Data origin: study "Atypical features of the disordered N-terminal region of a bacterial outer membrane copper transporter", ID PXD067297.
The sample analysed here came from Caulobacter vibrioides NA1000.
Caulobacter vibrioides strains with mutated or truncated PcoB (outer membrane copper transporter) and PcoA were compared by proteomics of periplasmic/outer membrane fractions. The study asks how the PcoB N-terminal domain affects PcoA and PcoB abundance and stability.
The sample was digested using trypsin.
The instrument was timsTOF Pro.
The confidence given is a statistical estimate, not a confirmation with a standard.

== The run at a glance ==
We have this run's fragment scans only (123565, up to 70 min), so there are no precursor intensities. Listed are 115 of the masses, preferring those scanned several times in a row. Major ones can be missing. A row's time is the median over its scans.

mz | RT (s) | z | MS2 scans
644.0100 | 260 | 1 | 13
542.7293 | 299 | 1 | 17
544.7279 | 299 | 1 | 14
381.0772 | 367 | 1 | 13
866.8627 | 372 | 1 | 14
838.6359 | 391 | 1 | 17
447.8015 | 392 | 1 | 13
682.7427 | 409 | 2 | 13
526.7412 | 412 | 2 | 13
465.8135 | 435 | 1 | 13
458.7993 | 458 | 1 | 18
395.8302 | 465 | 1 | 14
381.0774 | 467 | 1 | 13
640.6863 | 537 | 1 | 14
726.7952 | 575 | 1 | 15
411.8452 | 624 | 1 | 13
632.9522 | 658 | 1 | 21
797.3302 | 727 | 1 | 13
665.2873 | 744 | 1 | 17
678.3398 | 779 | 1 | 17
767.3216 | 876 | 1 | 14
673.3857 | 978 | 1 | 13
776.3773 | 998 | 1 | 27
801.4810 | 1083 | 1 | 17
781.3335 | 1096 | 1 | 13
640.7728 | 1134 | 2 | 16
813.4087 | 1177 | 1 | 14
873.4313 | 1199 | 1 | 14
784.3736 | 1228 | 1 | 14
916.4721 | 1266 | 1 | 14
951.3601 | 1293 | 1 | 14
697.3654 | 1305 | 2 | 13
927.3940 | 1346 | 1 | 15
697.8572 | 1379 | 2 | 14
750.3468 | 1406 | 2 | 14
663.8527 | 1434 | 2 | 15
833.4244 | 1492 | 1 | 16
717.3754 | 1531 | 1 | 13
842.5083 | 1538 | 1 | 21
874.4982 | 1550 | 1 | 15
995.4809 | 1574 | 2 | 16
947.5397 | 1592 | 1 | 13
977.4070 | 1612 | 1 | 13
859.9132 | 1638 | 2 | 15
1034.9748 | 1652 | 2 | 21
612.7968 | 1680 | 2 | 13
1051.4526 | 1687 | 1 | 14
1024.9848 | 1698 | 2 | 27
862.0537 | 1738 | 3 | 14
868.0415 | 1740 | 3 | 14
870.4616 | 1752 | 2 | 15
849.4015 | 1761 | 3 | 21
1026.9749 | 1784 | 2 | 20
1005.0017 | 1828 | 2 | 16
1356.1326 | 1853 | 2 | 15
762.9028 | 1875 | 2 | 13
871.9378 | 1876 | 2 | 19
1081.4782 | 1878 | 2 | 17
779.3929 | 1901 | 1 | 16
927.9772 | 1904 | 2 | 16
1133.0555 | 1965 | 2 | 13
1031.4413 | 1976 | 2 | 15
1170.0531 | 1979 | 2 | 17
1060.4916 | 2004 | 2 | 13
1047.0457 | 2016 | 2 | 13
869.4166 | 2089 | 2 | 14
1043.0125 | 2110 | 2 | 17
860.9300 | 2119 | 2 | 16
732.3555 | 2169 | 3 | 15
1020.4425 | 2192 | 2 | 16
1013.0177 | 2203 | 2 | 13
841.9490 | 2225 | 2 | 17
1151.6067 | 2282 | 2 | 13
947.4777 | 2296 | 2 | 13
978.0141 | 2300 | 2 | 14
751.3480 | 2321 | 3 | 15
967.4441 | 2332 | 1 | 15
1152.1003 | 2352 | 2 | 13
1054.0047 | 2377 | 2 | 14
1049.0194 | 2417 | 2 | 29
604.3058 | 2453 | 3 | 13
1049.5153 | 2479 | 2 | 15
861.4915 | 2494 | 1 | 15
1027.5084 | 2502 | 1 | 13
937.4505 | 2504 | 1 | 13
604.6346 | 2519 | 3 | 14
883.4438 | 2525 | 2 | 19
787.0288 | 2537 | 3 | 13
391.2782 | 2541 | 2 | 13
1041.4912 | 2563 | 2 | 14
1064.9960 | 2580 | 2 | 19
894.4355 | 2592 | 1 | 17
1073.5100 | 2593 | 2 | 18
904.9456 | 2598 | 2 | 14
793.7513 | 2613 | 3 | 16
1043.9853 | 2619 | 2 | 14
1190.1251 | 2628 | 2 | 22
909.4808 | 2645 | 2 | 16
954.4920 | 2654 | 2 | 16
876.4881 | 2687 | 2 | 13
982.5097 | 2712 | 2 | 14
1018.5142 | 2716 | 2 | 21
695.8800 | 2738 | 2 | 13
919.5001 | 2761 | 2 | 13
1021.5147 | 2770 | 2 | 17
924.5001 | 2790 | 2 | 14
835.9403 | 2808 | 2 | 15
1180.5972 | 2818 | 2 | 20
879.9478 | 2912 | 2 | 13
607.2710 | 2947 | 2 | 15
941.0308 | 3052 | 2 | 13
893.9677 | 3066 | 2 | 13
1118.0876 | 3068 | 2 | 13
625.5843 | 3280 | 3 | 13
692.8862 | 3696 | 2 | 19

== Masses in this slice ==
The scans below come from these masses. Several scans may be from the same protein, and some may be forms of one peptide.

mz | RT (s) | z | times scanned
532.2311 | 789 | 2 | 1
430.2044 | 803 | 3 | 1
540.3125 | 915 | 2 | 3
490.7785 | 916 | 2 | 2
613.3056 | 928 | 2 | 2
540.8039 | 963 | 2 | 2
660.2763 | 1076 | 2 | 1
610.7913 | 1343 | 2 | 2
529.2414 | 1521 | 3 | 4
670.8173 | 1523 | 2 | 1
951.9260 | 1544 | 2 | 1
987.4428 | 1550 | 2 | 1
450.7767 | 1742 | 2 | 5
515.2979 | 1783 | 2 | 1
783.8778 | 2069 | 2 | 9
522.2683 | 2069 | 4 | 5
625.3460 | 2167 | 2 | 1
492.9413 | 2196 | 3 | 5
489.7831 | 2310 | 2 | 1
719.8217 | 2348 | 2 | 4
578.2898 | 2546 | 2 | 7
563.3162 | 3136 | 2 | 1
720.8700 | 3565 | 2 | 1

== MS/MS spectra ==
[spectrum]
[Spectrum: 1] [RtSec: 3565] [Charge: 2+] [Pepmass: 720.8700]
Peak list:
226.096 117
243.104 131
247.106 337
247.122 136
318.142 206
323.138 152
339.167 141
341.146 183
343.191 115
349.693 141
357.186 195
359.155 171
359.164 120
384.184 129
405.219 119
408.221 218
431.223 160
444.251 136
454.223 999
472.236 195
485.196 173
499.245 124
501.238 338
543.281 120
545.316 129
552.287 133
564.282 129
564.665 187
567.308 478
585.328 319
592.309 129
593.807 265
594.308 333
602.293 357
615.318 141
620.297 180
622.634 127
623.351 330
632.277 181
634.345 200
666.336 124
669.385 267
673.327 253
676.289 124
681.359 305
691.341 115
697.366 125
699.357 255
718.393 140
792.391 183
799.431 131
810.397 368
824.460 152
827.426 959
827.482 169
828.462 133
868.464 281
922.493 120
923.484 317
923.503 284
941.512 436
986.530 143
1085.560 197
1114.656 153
Fragment matches: y4 at 501.238, b4 at 359.155, b5 at 472.236, b6 at 585.328, b7 at 699.357, b8 at 827.426, b4-H2O at 341.146, b5-H2O at 454.223, b6-H2O at 567.308, b7-H2O at 681.359, b8-NH3 at 810.397, b9-H2O at 922.493, b9-NH3 at 923.484, b10-H2O at 1085.560, a8 at 799.431
Candidate peptides:
* EAASLLNQLYTAF (99%)
Source protein: Succinate--CoA ligase [ADP-forming] subunit beta (sucC, B8GYZ1)

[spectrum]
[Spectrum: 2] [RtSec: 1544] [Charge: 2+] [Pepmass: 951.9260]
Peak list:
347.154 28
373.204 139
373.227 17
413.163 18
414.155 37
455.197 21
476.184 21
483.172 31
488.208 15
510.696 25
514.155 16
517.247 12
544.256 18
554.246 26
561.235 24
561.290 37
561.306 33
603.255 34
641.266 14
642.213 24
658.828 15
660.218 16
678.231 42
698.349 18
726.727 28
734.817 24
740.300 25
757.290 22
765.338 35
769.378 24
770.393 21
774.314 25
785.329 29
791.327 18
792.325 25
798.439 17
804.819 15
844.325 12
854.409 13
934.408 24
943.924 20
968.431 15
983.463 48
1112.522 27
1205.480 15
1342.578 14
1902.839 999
Fragment matches: y3 at 373.204, y5 at 561.290, y6 at 698.349, y7 at 769.378, y9 at 983.463, y10 at 1112.522, b7 at 678.231, b8 at 791.327, b12 at 1205.480, b13 at 1342.578, y5-NH3 at 544.256, b5-H2O at 414.155, b7-H2O at 660.218, precursor at 1902.839
Candidate peptides:
* STEGGMDIEDVAHSTPEK (90%)
Source protein: Succinate--CoA ligase [ADP-forming] subunit beta (sucC, B8GYZ1)

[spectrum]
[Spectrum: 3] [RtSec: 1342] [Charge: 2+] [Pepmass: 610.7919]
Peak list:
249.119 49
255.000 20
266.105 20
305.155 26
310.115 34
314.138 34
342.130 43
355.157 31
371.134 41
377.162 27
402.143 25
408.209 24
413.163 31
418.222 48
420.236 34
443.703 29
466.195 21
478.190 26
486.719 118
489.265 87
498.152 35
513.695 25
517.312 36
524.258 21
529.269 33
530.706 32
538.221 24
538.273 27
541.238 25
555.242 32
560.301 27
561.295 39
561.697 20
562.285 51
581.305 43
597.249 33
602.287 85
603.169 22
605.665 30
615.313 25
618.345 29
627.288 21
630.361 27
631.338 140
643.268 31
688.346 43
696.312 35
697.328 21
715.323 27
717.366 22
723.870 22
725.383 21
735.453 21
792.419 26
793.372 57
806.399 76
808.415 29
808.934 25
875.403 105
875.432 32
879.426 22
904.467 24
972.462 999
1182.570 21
Fragment matches: y4 at 418.222, y5 at 489.265, y6 at 560.301, y7 at 631.338, y9 at 875.403, y10 at 972.462, b2 at 249.119, b6-H2O at 643.268, precursor-NH3²⁺ at 602.287, int PDE at 342.130, int PDEA at 413.163, int PDEAAA at 555.242
Candidate peptides:
* FTPDEAAAAAEK (99%)
Source protein: Succinate--CoA ligase [ADP-forming] subunit beta (sucC, B8GYZ1)

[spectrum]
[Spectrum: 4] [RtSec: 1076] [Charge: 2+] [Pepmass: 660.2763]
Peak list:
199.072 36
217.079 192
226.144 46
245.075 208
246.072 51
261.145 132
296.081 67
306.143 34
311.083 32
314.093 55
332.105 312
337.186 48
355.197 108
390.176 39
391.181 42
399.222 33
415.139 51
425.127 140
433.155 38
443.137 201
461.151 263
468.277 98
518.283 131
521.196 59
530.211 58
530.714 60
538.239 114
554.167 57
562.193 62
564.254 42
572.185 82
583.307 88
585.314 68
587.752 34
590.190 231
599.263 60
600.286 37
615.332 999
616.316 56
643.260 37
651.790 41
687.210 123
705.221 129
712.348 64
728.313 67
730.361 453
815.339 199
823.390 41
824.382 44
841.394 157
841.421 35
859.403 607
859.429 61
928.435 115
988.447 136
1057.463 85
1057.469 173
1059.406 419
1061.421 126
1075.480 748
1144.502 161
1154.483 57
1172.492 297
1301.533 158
Fragment matches: y2 at 261.145, y4 at 518.283, y5 at 615.332, y6 at 730.361, y7 at 859.403, y8 at 988.447, y9 at 1075.480, y9²⁺ at 538.239, b2 at 245.075, b3 at 332.105, b4 at 461.151, b5 at 590.190, b6 at 705.221, b9 at 1059.406, b9²⁺ at 530.211, b10 at 1172.492, y6-H2O at 712.348, y7-H2O at 841.394, y9-H2O at 1057.469, b3-H2O at 314.093, b4-H2O at 443.137, b5-H2O at 572.185, b6-H2O at 687.210, b9-H2O²⁺ at 521.196, b10-H2O at 1154.483, a2 at 217.079, a4 at 433.155, a10 at 1144.502, int PKE-H2O at 337.186, int PKE at 355.197, b9²⁺ M+1 at 530.714
Candidate peptides:
* DESEEDPKEIE (99%)
Source protein: Succinate--CoA ligase [ADP-forming] subunit beta (sucC, B8GYZ1)

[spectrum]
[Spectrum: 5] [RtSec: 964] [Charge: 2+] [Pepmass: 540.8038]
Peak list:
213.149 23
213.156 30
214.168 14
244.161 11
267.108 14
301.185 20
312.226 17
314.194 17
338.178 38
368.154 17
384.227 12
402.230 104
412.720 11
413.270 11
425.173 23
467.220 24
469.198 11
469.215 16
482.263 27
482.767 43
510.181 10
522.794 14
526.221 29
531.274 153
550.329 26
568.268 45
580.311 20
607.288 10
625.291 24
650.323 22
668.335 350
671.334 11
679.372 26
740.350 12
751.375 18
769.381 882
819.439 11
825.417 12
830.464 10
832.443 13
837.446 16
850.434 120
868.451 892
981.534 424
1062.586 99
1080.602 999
Fragment matches: y2 at 244.161, y3 at 301.185, y4 at 402.230, y5 at 531.274, y6 at 668.335, y7 at 769.381, y8 at 868.451, y9 at 981.534, b2 at 213.156, b3 at 312.226, b4 at 413.270, b5 at 550.329, b6 at 679.372, b8 at 837.446, y4-H2O at 384.227, y6-H2O at 650.323, y7-H2O at 751.375, y8-H2O at 850.434, y9-H2O²⁺ at 482.263, y9-NH3²⁺ at 482.767, b8-H2O at 819.439, precursor at 1080.602, int HQ(+0.98) at 267.108, int VTH at 338.178, int THQ(+0.98) at 368.154, int HQ(+0.98)TG at 425.173, int VTHQ(+0.98) at 467.220, int THQ(+0.98)T at 469.198
Candidate peptides:
* VLVTHQ(+0.98)TGPK (99%)
Source protein: Succinate--CoA ligase [ADP-forming] subunit beta (sucC, B8GYZ1)

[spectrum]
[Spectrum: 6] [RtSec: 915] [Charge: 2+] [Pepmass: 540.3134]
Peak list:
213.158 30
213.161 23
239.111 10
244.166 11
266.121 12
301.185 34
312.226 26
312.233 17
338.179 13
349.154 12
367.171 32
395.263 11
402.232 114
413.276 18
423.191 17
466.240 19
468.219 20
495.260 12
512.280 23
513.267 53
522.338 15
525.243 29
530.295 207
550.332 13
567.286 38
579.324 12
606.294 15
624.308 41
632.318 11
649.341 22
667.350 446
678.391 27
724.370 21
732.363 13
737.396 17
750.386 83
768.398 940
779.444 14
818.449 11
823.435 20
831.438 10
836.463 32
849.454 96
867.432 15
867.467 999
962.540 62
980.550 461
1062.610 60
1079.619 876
Against scan 5, this peptide measures about 0.98 Da lighter. Shared peaks include that scan's b2, b3, b4, b5, y2, y3 and y4. Shifted by that mass: that scan's b6 to 678.391, b8 to 836.463, y5 to 530.295, y6 to 667.350, y7 to 768.398.
Fragment matches: y2 at 244.166, y3 at 301.185, y4 at 402.232, y5 at 530.295, y6 at 667.350, y7 at 768.398, y8 at 867.467, y9 at 980.550, b2 at 213.161, b3 at 312.226, b4 at 413.276, b5 at 550.332, b6 at 678.391, b7 at 779.444, b8 at 836.463, y5-H2O at 512.280, y5-NH3 at 513.267, y6-H2O at 649.341, y7-H2O at 750.386, y8-H2O at 849.454, y9-H2O at 962.540, b4-H2O at 395.263, b8-H2O at 818.449, a5 at 522.338, precursor at 1079.619, int LV at 213.158, int VTH at 338.179, int THQ at 367.171, int VTHQ at 466.240, int THQT at 468.219
Candidate peptides:
* VLVTHQTGPK (99%)
Source protein: Succinate--CoA ligase [ADP-forming] subunit beta (sucC, B8GYZ1)

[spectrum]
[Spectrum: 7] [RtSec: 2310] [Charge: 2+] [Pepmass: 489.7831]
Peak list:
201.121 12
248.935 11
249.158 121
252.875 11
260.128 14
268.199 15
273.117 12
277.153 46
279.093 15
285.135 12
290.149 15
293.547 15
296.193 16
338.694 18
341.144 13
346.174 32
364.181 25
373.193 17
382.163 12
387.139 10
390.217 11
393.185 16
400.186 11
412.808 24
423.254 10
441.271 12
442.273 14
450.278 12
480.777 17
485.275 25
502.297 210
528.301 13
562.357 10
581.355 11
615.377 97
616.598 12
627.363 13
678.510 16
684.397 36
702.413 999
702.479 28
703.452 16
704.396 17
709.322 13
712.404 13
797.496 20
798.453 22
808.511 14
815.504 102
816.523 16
Fragment matches: y2 at 290.149, y4 at 502.297, y5 at 615.377, y6 at 702.413, y7 at 815.504, b2 at 277.153, b3 at 364.181, y2-NH3 at 273.117, y4-NH3 at 485.275, y6-H2O at 684.397, y7-H2O at 797.496, b3-H2O at 346.174, a2 at 249.158, precursor-H2O²⁺ at 480.777, int LS at 201.121, int LLVD at 441.271
Candidate peptides:
* YLSLLVDR (99%)
Source protein: Succinate--CoA ligase [ADP-forming] subunit beta (sucC, B8GYZ1)

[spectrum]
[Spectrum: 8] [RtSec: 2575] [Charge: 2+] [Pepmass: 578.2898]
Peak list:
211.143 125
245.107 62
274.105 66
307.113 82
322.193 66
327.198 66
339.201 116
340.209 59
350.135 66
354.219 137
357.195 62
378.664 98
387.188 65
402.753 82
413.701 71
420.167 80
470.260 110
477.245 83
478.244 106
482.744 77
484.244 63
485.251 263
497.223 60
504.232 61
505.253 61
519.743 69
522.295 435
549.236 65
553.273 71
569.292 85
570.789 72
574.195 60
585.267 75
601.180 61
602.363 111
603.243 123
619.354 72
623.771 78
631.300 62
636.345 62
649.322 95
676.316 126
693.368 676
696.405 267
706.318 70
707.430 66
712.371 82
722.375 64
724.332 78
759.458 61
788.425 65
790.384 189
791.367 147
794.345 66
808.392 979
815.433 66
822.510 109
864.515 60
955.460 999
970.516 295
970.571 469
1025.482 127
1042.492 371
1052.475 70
Fragment matches: y4 at 522.295, y5 at 636.345, y6 at 693.368, y7 at 808.392, y8 at 955.460, y9 at 1042.492, y7-H2O at 790.384, y7-NH3 at 791.367, precursor-H2O²⁺ at 569.292, int SFD at 350.135
Candidate peptides:
* LSFDGNSLFR (99%)
Source protein: Succinate--CoA ligase [ADP-forming] subunit beta (sucC, B8GYZ1)

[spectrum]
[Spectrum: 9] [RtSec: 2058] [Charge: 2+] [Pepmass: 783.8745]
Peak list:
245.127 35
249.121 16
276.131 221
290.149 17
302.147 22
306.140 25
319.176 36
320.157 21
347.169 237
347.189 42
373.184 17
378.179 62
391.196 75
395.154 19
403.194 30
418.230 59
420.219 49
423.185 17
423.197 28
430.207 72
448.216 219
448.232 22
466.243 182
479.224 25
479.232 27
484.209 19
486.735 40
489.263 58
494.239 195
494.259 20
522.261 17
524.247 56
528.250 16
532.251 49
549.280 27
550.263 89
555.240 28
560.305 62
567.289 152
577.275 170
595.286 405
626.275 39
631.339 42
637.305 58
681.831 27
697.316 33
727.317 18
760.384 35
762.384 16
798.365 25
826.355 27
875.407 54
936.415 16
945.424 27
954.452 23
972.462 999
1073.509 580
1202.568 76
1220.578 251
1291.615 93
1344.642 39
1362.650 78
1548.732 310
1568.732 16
Relative to scan 3, this peptide measures about 346.17 Da heavier. Shared peaks include that scan's y4, y5, y6, y7, y9 and y10. Shifted by that mass: scan 3's b2 to 595.286 (b6 here).
Fragment matches: y3 at 347.189, y4 at 418.230, y5 at 489.263, y6 at 560.305, y7 at 631.339, y8 at 760.384, y9 at 875.407, y10 at 972.462, y10²⁺ at 486.735, y11 at 1073.509, y14 at 1362.650, y14²⁺ at 681.831, b3 at 276.131, b4 at 347.169, b5 at 494.239, b6 at 595.286, b9 at 936.415, y10-H2O at 954.452, y11-H2O²⁺ at 528.250, y13-H2O²⁺ at 637.305, y14-H2O at 1344.642, b6-H2O at 577.275, a4 at 319.176, a5 at 466.243, a6 at 567.289, int FT at 249.121, int FAA at 290.149, int AFT-H2O at 302.147, int AFT at 320.157, int AAFT at 391.196, int PDEAAA at 555.240
Candidate peptides:
* GFAAFTPDEAAAAAEK (99%)
Source protein: Succinate--CoA ligase [ADP-forming] subunit beta (sucC, B8GYZ1)

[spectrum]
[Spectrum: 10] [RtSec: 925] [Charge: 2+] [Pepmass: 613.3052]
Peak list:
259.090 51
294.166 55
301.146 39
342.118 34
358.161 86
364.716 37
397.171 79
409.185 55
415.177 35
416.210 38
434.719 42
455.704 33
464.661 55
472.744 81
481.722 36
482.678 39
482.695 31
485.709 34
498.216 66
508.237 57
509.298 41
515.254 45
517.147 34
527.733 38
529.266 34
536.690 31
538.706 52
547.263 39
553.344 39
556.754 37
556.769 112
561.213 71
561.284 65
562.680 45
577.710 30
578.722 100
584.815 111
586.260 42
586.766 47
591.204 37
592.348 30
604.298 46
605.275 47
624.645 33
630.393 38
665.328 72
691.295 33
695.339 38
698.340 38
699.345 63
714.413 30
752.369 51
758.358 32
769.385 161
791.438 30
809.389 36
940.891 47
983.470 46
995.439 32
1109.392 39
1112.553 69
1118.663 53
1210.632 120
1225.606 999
Relative to scan 2, the neutral mass is about 677.24 Da lighter. The peaks in common include scan 2's y5, y6, y7 and y9. Shifted by that mass: that scan's b13 to 665.328 (b6 here).
Fragment matches: y5 at 561.284, y6 at 698.340, y7 at 769.385, y9 at 983.470, y10²⁺ at 556.769, b3 at 358.161, b6 at 665.328, b7 at 752.369, precursor-H2O²⁺ at 604.298, precursor at 1225.606
Candidate peptides:
* IEDVAHSTPEK (99%)
Source protein: Succinate--CoA ligase [ADP-forming] subunit beta (sucC, B8GYZ1)

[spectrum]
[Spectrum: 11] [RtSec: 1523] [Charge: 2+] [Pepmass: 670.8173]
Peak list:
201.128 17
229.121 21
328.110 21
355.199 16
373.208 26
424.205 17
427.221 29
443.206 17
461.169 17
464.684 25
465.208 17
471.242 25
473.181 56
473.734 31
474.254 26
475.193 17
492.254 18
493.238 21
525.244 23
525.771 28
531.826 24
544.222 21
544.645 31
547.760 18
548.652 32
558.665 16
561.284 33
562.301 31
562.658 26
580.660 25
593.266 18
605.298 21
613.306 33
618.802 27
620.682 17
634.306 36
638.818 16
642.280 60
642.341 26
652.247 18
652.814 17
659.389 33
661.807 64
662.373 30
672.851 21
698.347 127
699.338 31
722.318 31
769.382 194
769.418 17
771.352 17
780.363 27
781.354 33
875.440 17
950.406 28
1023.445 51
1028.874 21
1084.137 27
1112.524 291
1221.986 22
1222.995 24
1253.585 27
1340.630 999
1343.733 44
Against scan 10, this peptide measures about 115.02 Da heavier. The peaks in common include scan 10's y5, y6 and y7. Shifted by that mass: that scan's b3 to 473.181 (b4 here), b6 to 780.363 (b7 here).
Fragment matches: y3 at 373.208, y4 at 474.254, y5 at 561.284, y6 at 698.347, y7 at 769.382, y10 at 1112.524, y11²⁺ at 613.306, b2 at 229.121, b4 at 473.181, b7 at 780.363, y3-H2O at 355.199, y10-H2O²⁺ at 547.760, b9-H2O at 950.406, precursor-H2O²⁺ at 661.807, precursor at 1340.630
Candidate peptides:
* DIEDVAHSTPEK (99%)
Source protein: Succinate--CoA ligase [ADP-forming] subunit beta (sucC, B8GYZ1)

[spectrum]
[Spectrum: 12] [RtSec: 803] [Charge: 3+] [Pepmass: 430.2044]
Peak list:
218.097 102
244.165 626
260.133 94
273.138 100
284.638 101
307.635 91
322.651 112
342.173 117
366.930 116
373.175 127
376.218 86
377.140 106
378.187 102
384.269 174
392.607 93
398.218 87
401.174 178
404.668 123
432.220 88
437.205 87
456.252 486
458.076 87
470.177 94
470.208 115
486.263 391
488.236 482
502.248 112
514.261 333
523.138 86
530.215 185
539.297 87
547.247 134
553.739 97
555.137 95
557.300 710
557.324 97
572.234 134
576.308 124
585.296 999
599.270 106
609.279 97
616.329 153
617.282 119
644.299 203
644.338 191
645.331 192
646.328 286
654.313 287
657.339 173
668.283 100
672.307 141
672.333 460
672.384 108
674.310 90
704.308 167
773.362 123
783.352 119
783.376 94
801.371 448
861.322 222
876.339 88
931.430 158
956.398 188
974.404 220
Fragment matches: y2 at 244.165, y4 at 488.236, y5 at 617.282, y6 at 704.308, y10²⁺ at 609.279, b4 at 456.252, b5 at 585.296, b6 at 672.333, b7 at 801.371, y3-NH3 at 342.173, y5-H2O at 599.270, b5-NH3²⁺ at 284.638, b6-H2O at 654.313, b7-H2O at 783.352, a5 at 557.300, a6 at 644.338, int RDE at 401.174, int LRDE at 514.261
Candidate peptides:
* ALRDESEEDPK (99%)
Source protein: Succinate--CoA ligase [ADP-forming] subunit beta (sucC, B8GYZ1)

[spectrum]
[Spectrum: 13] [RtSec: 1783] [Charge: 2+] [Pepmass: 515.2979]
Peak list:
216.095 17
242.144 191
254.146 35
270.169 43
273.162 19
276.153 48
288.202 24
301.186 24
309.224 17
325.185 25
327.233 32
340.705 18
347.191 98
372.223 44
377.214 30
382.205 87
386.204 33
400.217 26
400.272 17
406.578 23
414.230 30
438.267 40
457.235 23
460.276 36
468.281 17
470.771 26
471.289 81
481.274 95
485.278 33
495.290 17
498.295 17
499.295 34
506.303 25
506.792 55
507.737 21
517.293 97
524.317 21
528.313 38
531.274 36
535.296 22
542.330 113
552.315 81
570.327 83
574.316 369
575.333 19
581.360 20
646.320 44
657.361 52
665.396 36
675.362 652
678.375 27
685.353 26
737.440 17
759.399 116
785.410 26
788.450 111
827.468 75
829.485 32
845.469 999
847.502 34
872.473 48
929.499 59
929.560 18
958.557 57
Fragment matches: y2 at 276.153, y3 at 347.191, y4 at 460.276, y5 at 517.293, y6 at 574.316, y7 at 675.362, y8 at 788.450, y9 at 845.469, y10 at 958.557, b7 at 570.327, y5-H2O at 499.295, y7-H2O at 657.361, y9-H2O at 827.468, y9-H2O²⁺ at 414.230, y10-H2O²⁺ at 470.771, b5-H2O at 438.267, b6-H2O at 495.290, b7-H2O at 552.315, b8-H2O at 665.396, a7 at 542.330, precursor-H2O²⁺ at 506.303, precursor-NH3²⁺ at 506.792, int TGG at 216.095
Candidate peptides:
* ALGLTGGLAKE (99%)
Source protein: Succinate--CoA ligase [ADP-forming] subunit beta (sucC, B8GYZ1)

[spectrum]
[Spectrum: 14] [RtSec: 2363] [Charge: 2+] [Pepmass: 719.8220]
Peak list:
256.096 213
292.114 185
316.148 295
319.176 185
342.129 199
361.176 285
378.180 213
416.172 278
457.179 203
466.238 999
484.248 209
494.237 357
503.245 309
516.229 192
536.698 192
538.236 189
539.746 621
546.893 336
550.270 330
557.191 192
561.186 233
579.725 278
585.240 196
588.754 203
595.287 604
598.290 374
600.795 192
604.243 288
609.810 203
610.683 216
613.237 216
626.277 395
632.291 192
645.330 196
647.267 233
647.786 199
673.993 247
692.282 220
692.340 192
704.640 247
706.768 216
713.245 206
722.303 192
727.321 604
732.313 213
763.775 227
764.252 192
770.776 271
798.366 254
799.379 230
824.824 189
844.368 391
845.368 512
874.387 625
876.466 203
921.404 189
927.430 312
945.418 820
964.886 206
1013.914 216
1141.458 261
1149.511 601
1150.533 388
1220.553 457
Compared with scan 9, this peptide measures about 128.11 Da lighter. Recurring here: that scan's b5 and b6. Moved by the same mass: scan 9's y7 to 503.245 (y6 here), y8 to 632.291 (y7 here), y10 to 844.368 (y9 here), y11 to 945.418 (y10 here).
Fragment matches: y4 at 361.176, y6 at 503.245, y7 at 632.291, y9 at 844.368, y10 at 945.418, b5 at 494.237, b6 at 595.287, b7 at 692.340, b12 at 1149.511, b13 at 1220.553, int PDE at 342.129
Candidate peptides:
* GFAAFTPDEAAAAAE (99%)
Source protein: Succinate--CoA ligase [ADP-forming] subunit beta (sucC, B8GYZ1)

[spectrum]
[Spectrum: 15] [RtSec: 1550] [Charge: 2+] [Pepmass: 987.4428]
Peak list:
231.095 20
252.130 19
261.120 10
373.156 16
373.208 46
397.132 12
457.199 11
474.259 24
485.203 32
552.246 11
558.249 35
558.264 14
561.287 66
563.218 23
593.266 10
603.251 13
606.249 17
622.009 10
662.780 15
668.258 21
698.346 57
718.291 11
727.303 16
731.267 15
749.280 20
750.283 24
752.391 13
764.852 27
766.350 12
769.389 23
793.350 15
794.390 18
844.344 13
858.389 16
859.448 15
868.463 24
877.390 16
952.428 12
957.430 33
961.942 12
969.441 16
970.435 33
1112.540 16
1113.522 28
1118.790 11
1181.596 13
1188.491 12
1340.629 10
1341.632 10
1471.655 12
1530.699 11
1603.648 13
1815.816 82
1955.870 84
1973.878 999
Relative to scan 2, the neutral mass is about 71.03 Da heavier. Recurring here: scan 2's y3, y5, y6, y7 and y10. Moved by the same mass: scan 2's b7 to 749.280 (b8 here).
Fragment matches: y3 at 373.208, y4 at 474.259, y5 at 561.287, y6 at 698.346, y7 at 769.389, y8 at 868.463, y10 at 1112.540, y12 at 1340.629, y13 at 1471.655, y14²⁺ at 764.852, y15²⁺ at 793.350, y17 at 1815.816, b8 at 749.280, b6-H2O at 485.203, b8-H2O at 731.267, b9-H2O at 844.344, precursor at 1973.878, y12 M+1 at 1341.632
Candidate peptides:
* ASTEGGMDIEDVAHSTPEK (99%)
Source protein: Succinate--CoA ligase [ADP-forming] subunit beta (sucC, B8GYZ1)

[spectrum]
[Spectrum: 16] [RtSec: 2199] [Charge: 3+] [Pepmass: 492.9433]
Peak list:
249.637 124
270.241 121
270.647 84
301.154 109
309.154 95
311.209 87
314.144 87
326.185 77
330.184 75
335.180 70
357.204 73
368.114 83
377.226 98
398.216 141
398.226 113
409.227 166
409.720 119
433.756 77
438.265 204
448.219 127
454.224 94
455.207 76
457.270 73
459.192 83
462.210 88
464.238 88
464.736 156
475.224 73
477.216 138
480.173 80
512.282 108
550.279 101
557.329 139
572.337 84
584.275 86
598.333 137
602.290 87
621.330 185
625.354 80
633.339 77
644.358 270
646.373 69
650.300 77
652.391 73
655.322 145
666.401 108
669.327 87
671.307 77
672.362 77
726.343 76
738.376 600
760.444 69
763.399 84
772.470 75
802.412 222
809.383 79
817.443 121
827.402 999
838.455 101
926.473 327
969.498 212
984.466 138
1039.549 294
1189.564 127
Fragment matches: y4²⁺ at 270.647, y5 at 655.322, y6 at 726.343, y7 at 827.402, y8 at 926.473, y9 at 1039.549, y11²⁺ at 625.354, b4 at 438.265, y7-H2O at 809.383
Candidate peptides:
* INPLIVTADDHLR (99%)
Source protein: Succinate--CoA ligase [ADP-forming] subunit beta (sucC, B8GYZ1)

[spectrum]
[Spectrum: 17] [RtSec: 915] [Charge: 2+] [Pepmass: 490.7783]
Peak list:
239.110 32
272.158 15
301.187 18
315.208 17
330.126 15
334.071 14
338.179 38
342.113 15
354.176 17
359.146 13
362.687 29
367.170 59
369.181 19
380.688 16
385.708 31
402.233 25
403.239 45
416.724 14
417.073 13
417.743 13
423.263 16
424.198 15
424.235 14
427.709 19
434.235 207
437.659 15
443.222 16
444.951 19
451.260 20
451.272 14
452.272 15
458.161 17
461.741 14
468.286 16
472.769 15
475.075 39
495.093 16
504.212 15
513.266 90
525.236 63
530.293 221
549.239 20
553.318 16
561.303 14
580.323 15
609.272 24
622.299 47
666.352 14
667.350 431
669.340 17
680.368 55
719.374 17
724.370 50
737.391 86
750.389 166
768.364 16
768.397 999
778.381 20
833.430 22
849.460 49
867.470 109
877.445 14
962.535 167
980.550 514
Compared with scan 6, the neutral mass is about 99.07 Da lighter. Recurring here: scan 6's y3, y4, y5, y6, y7 and y8. Moved by the same mass: that scan's b5 to 451.272 (b4 here), b7 to 680.368 (b6 here), b8 to 737.391 (b7 here).
Fragment matches: y3 at 301.187, y4 at 402.233, y5 at 530.293, y6 at 667.350, y7 at 768.397, y8 at 867.470, y8²⁺ at 434.235, b4 at 451.272, b6 at 680.368, b7 at 737.391, y5-NH3 at 513.266, y7-H2O at 750.389, y8-H2O at 849.460, b7-H2O at 719.374, precursor at 980.550, int VTH at 338.179, int THQ at 367.170
Candidate peptides:
* LVTHQTGPK (99%)
Source protein: Succinate--CoA ligase [ADP-forming] subunit beta (sucC, B8GYZ1)

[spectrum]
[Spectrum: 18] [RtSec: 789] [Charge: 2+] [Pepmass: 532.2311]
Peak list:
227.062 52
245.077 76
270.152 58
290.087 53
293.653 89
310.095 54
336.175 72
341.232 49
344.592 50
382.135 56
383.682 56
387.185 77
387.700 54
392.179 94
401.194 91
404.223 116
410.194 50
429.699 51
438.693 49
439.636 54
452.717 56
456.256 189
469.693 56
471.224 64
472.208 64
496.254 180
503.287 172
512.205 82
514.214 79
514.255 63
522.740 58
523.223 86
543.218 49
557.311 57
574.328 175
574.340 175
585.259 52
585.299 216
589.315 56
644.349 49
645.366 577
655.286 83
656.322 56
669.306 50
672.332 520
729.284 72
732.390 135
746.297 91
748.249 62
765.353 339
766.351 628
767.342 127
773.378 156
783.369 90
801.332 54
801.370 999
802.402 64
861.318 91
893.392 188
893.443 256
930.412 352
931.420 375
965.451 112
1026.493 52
Against scan 12, this peptide measures about 225.14 Da lighter. The peaks in common include scan 12's b4, b5, b6 and b7.
Fragment matches: b3 at 341.232, b4 at 456.256, b5 at 585.299, b6 at 672.332, b7 at 801.370, b7²⁺ at 401.194, b8 at 930.412, y2-H2O at 245.077, y7-H2O at 861.318, b7-H2O at 783.369, b7-H2O²⁺ at 392.179, a7 at 773.378, precursor-H2O²⁺ at 523.223, b8 M+1 at 931.420
Candidate peptides:
* ALRDESEED (98%)
Source protein: Succinate--CoA ligase [ADP-forming] subunit beta (sucC, B8GYZ1)

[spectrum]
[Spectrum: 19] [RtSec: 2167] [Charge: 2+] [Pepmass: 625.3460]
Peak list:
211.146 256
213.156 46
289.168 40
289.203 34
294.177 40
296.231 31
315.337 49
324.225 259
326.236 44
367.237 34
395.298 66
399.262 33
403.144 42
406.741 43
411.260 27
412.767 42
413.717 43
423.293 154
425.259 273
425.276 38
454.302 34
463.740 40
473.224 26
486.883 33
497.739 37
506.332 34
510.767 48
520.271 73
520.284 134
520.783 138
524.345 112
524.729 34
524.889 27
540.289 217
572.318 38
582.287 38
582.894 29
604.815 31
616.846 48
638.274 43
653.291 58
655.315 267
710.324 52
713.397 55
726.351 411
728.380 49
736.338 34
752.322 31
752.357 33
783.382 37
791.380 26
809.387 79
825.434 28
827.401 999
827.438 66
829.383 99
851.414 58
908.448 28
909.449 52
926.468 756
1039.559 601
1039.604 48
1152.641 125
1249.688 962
Relative to scan 16, this peptide measures about 227.13 Da lighter. Shared peaks include that scan's y5, y6, y7, y8 and y9.
Fragment matches: y3 at 425.259, y4 at 540.289, y5 at 655.315, y6 at 726.351, y7 at 827.401, y8 at 926.468, y8²⁺ at 463.740, y9 at 1039.559, y9²⁺ at 520.284, y10 at 1152.641, b2 at 211.146, b3 at 324.225, b4 at 423.293, b5 at 524.345, b8 at 825.434, y7-H2O at 809.387, y8-H2O at 908.448, y8-NH3 at 909.449, b5-H2O at 506.332, a3 at 296.231, precursor-NH3²⁺ at 616.846, precursor at 1249.688, int TADD at 403.144, y9²⁺ M+1 at 520.783
Candidate peptides:
* PLIVTADDHLR (99%)
Source protein: Succinate--CoA ligase [ADP-forming] subunit beta (sucC, B8GYZ1)

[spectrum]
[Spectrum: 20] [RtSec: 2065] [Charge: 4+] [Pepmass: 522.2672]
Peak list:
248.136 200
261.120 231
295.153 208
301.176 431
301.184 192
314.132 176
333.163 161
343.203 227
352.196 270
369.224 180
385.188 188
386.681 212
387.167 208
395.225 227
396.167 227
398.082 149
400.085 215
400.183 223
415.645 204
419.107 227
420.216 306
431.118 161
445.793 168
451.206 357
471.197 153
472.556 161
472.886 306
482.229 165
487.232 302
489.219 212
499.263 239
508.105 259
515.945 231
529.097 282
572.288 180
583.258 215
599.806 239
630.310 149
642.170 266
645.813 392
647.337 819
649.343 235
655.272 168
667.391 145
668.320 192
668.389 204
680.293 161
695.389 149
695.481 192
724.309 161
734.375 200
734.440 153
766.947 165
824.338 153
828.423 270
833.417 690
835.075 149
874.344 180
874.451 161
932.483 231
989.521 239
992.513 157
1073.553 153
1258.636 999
Fragment matches: y5 at 647.337, y6 at 833.417, y7 at 932.483, y8 at 989.521, y11 at 1258.636, y11³⁺ at 420.216, b3 at 352.196, b4 at 499.263, b7 at 828.423, y2-NH3 at 295.153, y5-NH3 at 630.310, y10-H2O²⁺ at 572.288, b6-H2O at 695.389, int WPT at 385.188, int HTFT at 487.232
Candidate peptides:
* IHTFTIDPATGVWPTHHR (90%)
Source protein: Succinate--CoA ligase [ADP-forming] subunit beta (sucC, B8GYZ1)

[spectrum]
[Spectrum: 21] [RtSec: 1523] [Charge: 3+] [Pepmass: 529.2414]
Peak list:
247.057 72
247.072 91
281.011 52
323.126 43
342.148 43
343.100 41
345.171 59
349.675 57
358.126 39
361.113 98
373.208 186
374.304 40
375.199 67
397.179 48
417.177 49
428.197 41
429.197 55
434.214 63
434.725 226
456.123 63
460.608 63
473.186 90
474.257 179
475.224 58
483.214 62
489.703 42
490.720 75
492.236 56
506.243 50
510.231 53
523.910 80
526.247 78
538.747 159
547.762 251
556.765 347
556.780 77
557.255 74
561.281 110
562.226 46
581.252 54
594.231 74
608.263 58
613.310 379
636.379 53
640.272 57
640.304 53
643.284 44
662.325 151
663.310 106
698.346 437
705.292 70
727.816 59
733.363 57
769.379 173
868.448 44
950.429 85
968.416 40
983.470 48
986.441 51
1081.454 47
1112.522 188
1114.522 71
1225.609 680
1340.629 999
Relative to scan 11, the neutral mass is about 245.08 Da heavier. Shared peaks include scan 11's y3, y4, y5, y6, y7, y10 and y11²⁺.
Fragment matches: y3 at 373.208, y4 at 474.257, y5 at 561.281, y6 at 698.346, y6²⁺ at 349.675, y7 at 769.379, y8 at 868.448, y8²⁺ at 434.725, y9 at 983.470, y9²⁺ at 492.236, y10 at 1112.522, y10²⁺ at 556.765, y11 at 1225.609, y11²⁺ at 613.310, y12 at 1340.629, y14³⁺ at 510.231, b4 at 361.113, y10-H2O²⁺ at 547.762, y13-NH3²⁺ at 727.816, b4-H2O at 343.100, int MD at 247.072, int AHST at 397.179, int GMDI at 417.177, int DIED at 473.186
Candidate peptides:
* GGMDIEDVAHSTPEK (99%)
Source protein: Succinate--CoA ligase [ADP-forming] subunit beta (sucC, B8GYZ1)

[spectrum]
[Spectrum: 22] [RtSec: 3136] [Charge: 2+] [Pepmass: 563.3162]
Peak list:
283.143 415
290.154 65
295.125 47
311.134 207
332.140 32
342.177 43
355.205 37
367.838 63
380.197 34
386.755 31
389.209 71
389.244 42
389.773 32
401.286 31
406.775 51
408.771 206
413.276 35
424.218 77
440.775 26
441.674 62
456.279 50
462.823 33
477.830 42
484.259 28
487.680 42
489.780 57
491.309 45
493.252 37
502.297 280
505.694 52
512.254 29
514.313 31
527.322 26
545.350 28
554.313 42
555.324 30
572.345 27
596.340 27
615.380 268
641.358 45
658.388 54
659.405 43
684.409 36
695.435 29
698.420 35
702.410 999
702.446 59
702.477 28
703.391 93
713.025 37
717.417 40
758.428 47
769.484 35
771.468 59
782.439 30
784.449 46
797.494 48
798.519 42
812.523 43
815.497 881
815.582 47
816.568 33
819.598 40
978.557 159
Relative to scan 7, this peptide measures about 147.07 Da heavier. The peaks in common include scan 7's y4, y5, y6 and y7. Moved by the same mass: scan 7's b2 to 424.218 (b3 here).
Fragment matches: y3 at 389.209, y4 at 502.297, y5 at 615.380, y6 at 702.410, y7 at 815.497, y8 at 978.557, y8²⁺ at 489.780, b2 at 311.134, b3 at 424.218, y6-H2O at 684.409, y7-H2O at 797.494, b4-H2O at 493.252, a2 at 283.143, precursor-H2O²⁺ at 554.313, int SLLV at 413.276
Candidate peptides:
* FYLSLLVDR (99%)
Source protein: Succinate--CoA ligase [ADP-forming] subunit beta (sucC, B8GYZ1)

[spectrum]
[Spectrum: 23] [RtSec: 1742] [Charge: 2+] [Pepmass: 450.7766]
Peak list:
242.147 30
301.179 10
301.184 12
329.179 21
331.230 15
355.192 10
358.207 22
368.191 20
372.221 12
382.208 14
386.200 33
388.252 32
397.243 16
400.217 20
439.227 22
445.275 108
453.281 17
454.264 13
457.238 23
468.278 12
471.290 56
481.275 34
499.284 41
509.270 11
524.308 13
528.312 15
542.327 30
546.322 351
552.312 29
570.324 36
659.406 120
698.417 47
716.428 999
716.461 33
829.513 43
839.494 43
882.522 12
Relative to scan 13, the neutral mass is about 129.04 Da lighter. Shared peaks include scan 13's b7. Moved by the same mass: scan 13's y4 to 331.230 (y3 here), y5 to 388.252 (y4 here), y6 to 445.275 (y5 here), y7 to 546.322 (y6 here), y8 to 659.406 (y7 here).
Fragment matches: y3 at 331.230, y4 at 388.252, y5 at 445.275, y6 at 546.322, y7 at 659.406, y8 at 716.428, y9 at 829.513, b3 at 242.147, b7 at 570.324, y6-H2O at 528.312, y8-H2O at 698.417, b7-H2O at 552.312, a7 at 542.327, int GLTG at 329.179
Candidate peptides:
* ALGLTGGLAK (99%)
Source protein: Succinate--CoA ligase [ADP-forming] subunit beta (sucC, B8GYZ1)

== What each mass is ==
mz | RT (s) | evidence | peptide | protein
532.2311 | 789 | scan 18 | ALRDESEED | sucC
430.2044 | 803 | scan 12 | ALRDESEEDPK | sucC
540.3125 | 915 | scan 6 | VLVTHQTGPK | sucC
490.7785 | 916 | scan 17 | LVTHQTGPK | sucC
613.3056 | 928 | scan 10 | IEDVAHSTPEK | sucC
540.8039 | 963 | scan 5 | VLVTHQ(+0.98)TGPK | sucC
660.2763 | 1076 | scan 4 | DESEEDPKEIE | sucC
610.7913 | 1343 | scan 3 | FTPDEAAAAAEK | sucC
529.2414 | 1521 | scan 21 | GGMDIEDVAHSTPEK | sucC
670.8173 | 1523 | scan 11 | DIEDVAHSTPEK | sucC
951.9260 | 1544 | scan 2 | STEGGMDIEDVAHSTPEK | sucC
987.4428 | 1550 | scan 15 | ASTEGGMDIEDVAHSTPEK | sucC
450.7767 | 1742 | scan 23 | ALGLTGGLAK | sucC
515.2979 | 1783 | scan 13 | ALGLTGGLAKE | sucC
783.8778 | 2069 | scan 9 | GFAAFTPDEAAAAAEK | sucC
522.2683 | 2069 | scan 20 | IHTFTIDPATGVWPTHHR | sucC
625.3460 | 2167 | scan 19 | PLIVTADDHLR | sucC
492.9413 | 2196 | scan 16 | INPLIVTADDHLR | sucC
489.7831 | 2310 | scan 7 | YLSLLVDR | sucC
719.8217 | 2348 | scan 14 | GFAAFTPDEAAAAAE | sucC
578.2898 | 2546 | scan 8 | LSFDGNSLFR | sucC
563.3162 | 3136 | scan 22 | FYLSLLVDR | sucC
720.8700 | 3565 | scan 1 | EAASLLNQLYTAF | sucC

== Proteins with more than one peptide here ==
- Scans 1, 2, 3, 4, 5, 6, 7, 8, 9, 10, 11, 12, 13, 14, 15, 16, 17, 18, 19, 20, 21, 22 and 23: 22 peptides of Succinate--CoA ligase [ADP-forming] subunit beta (sucC, B8GYZ1). These scans cover residues 22-37, 90-99, 118-126, 135-171, 176-198, 208-220, 226-235 and 241-254 of its 399 residues.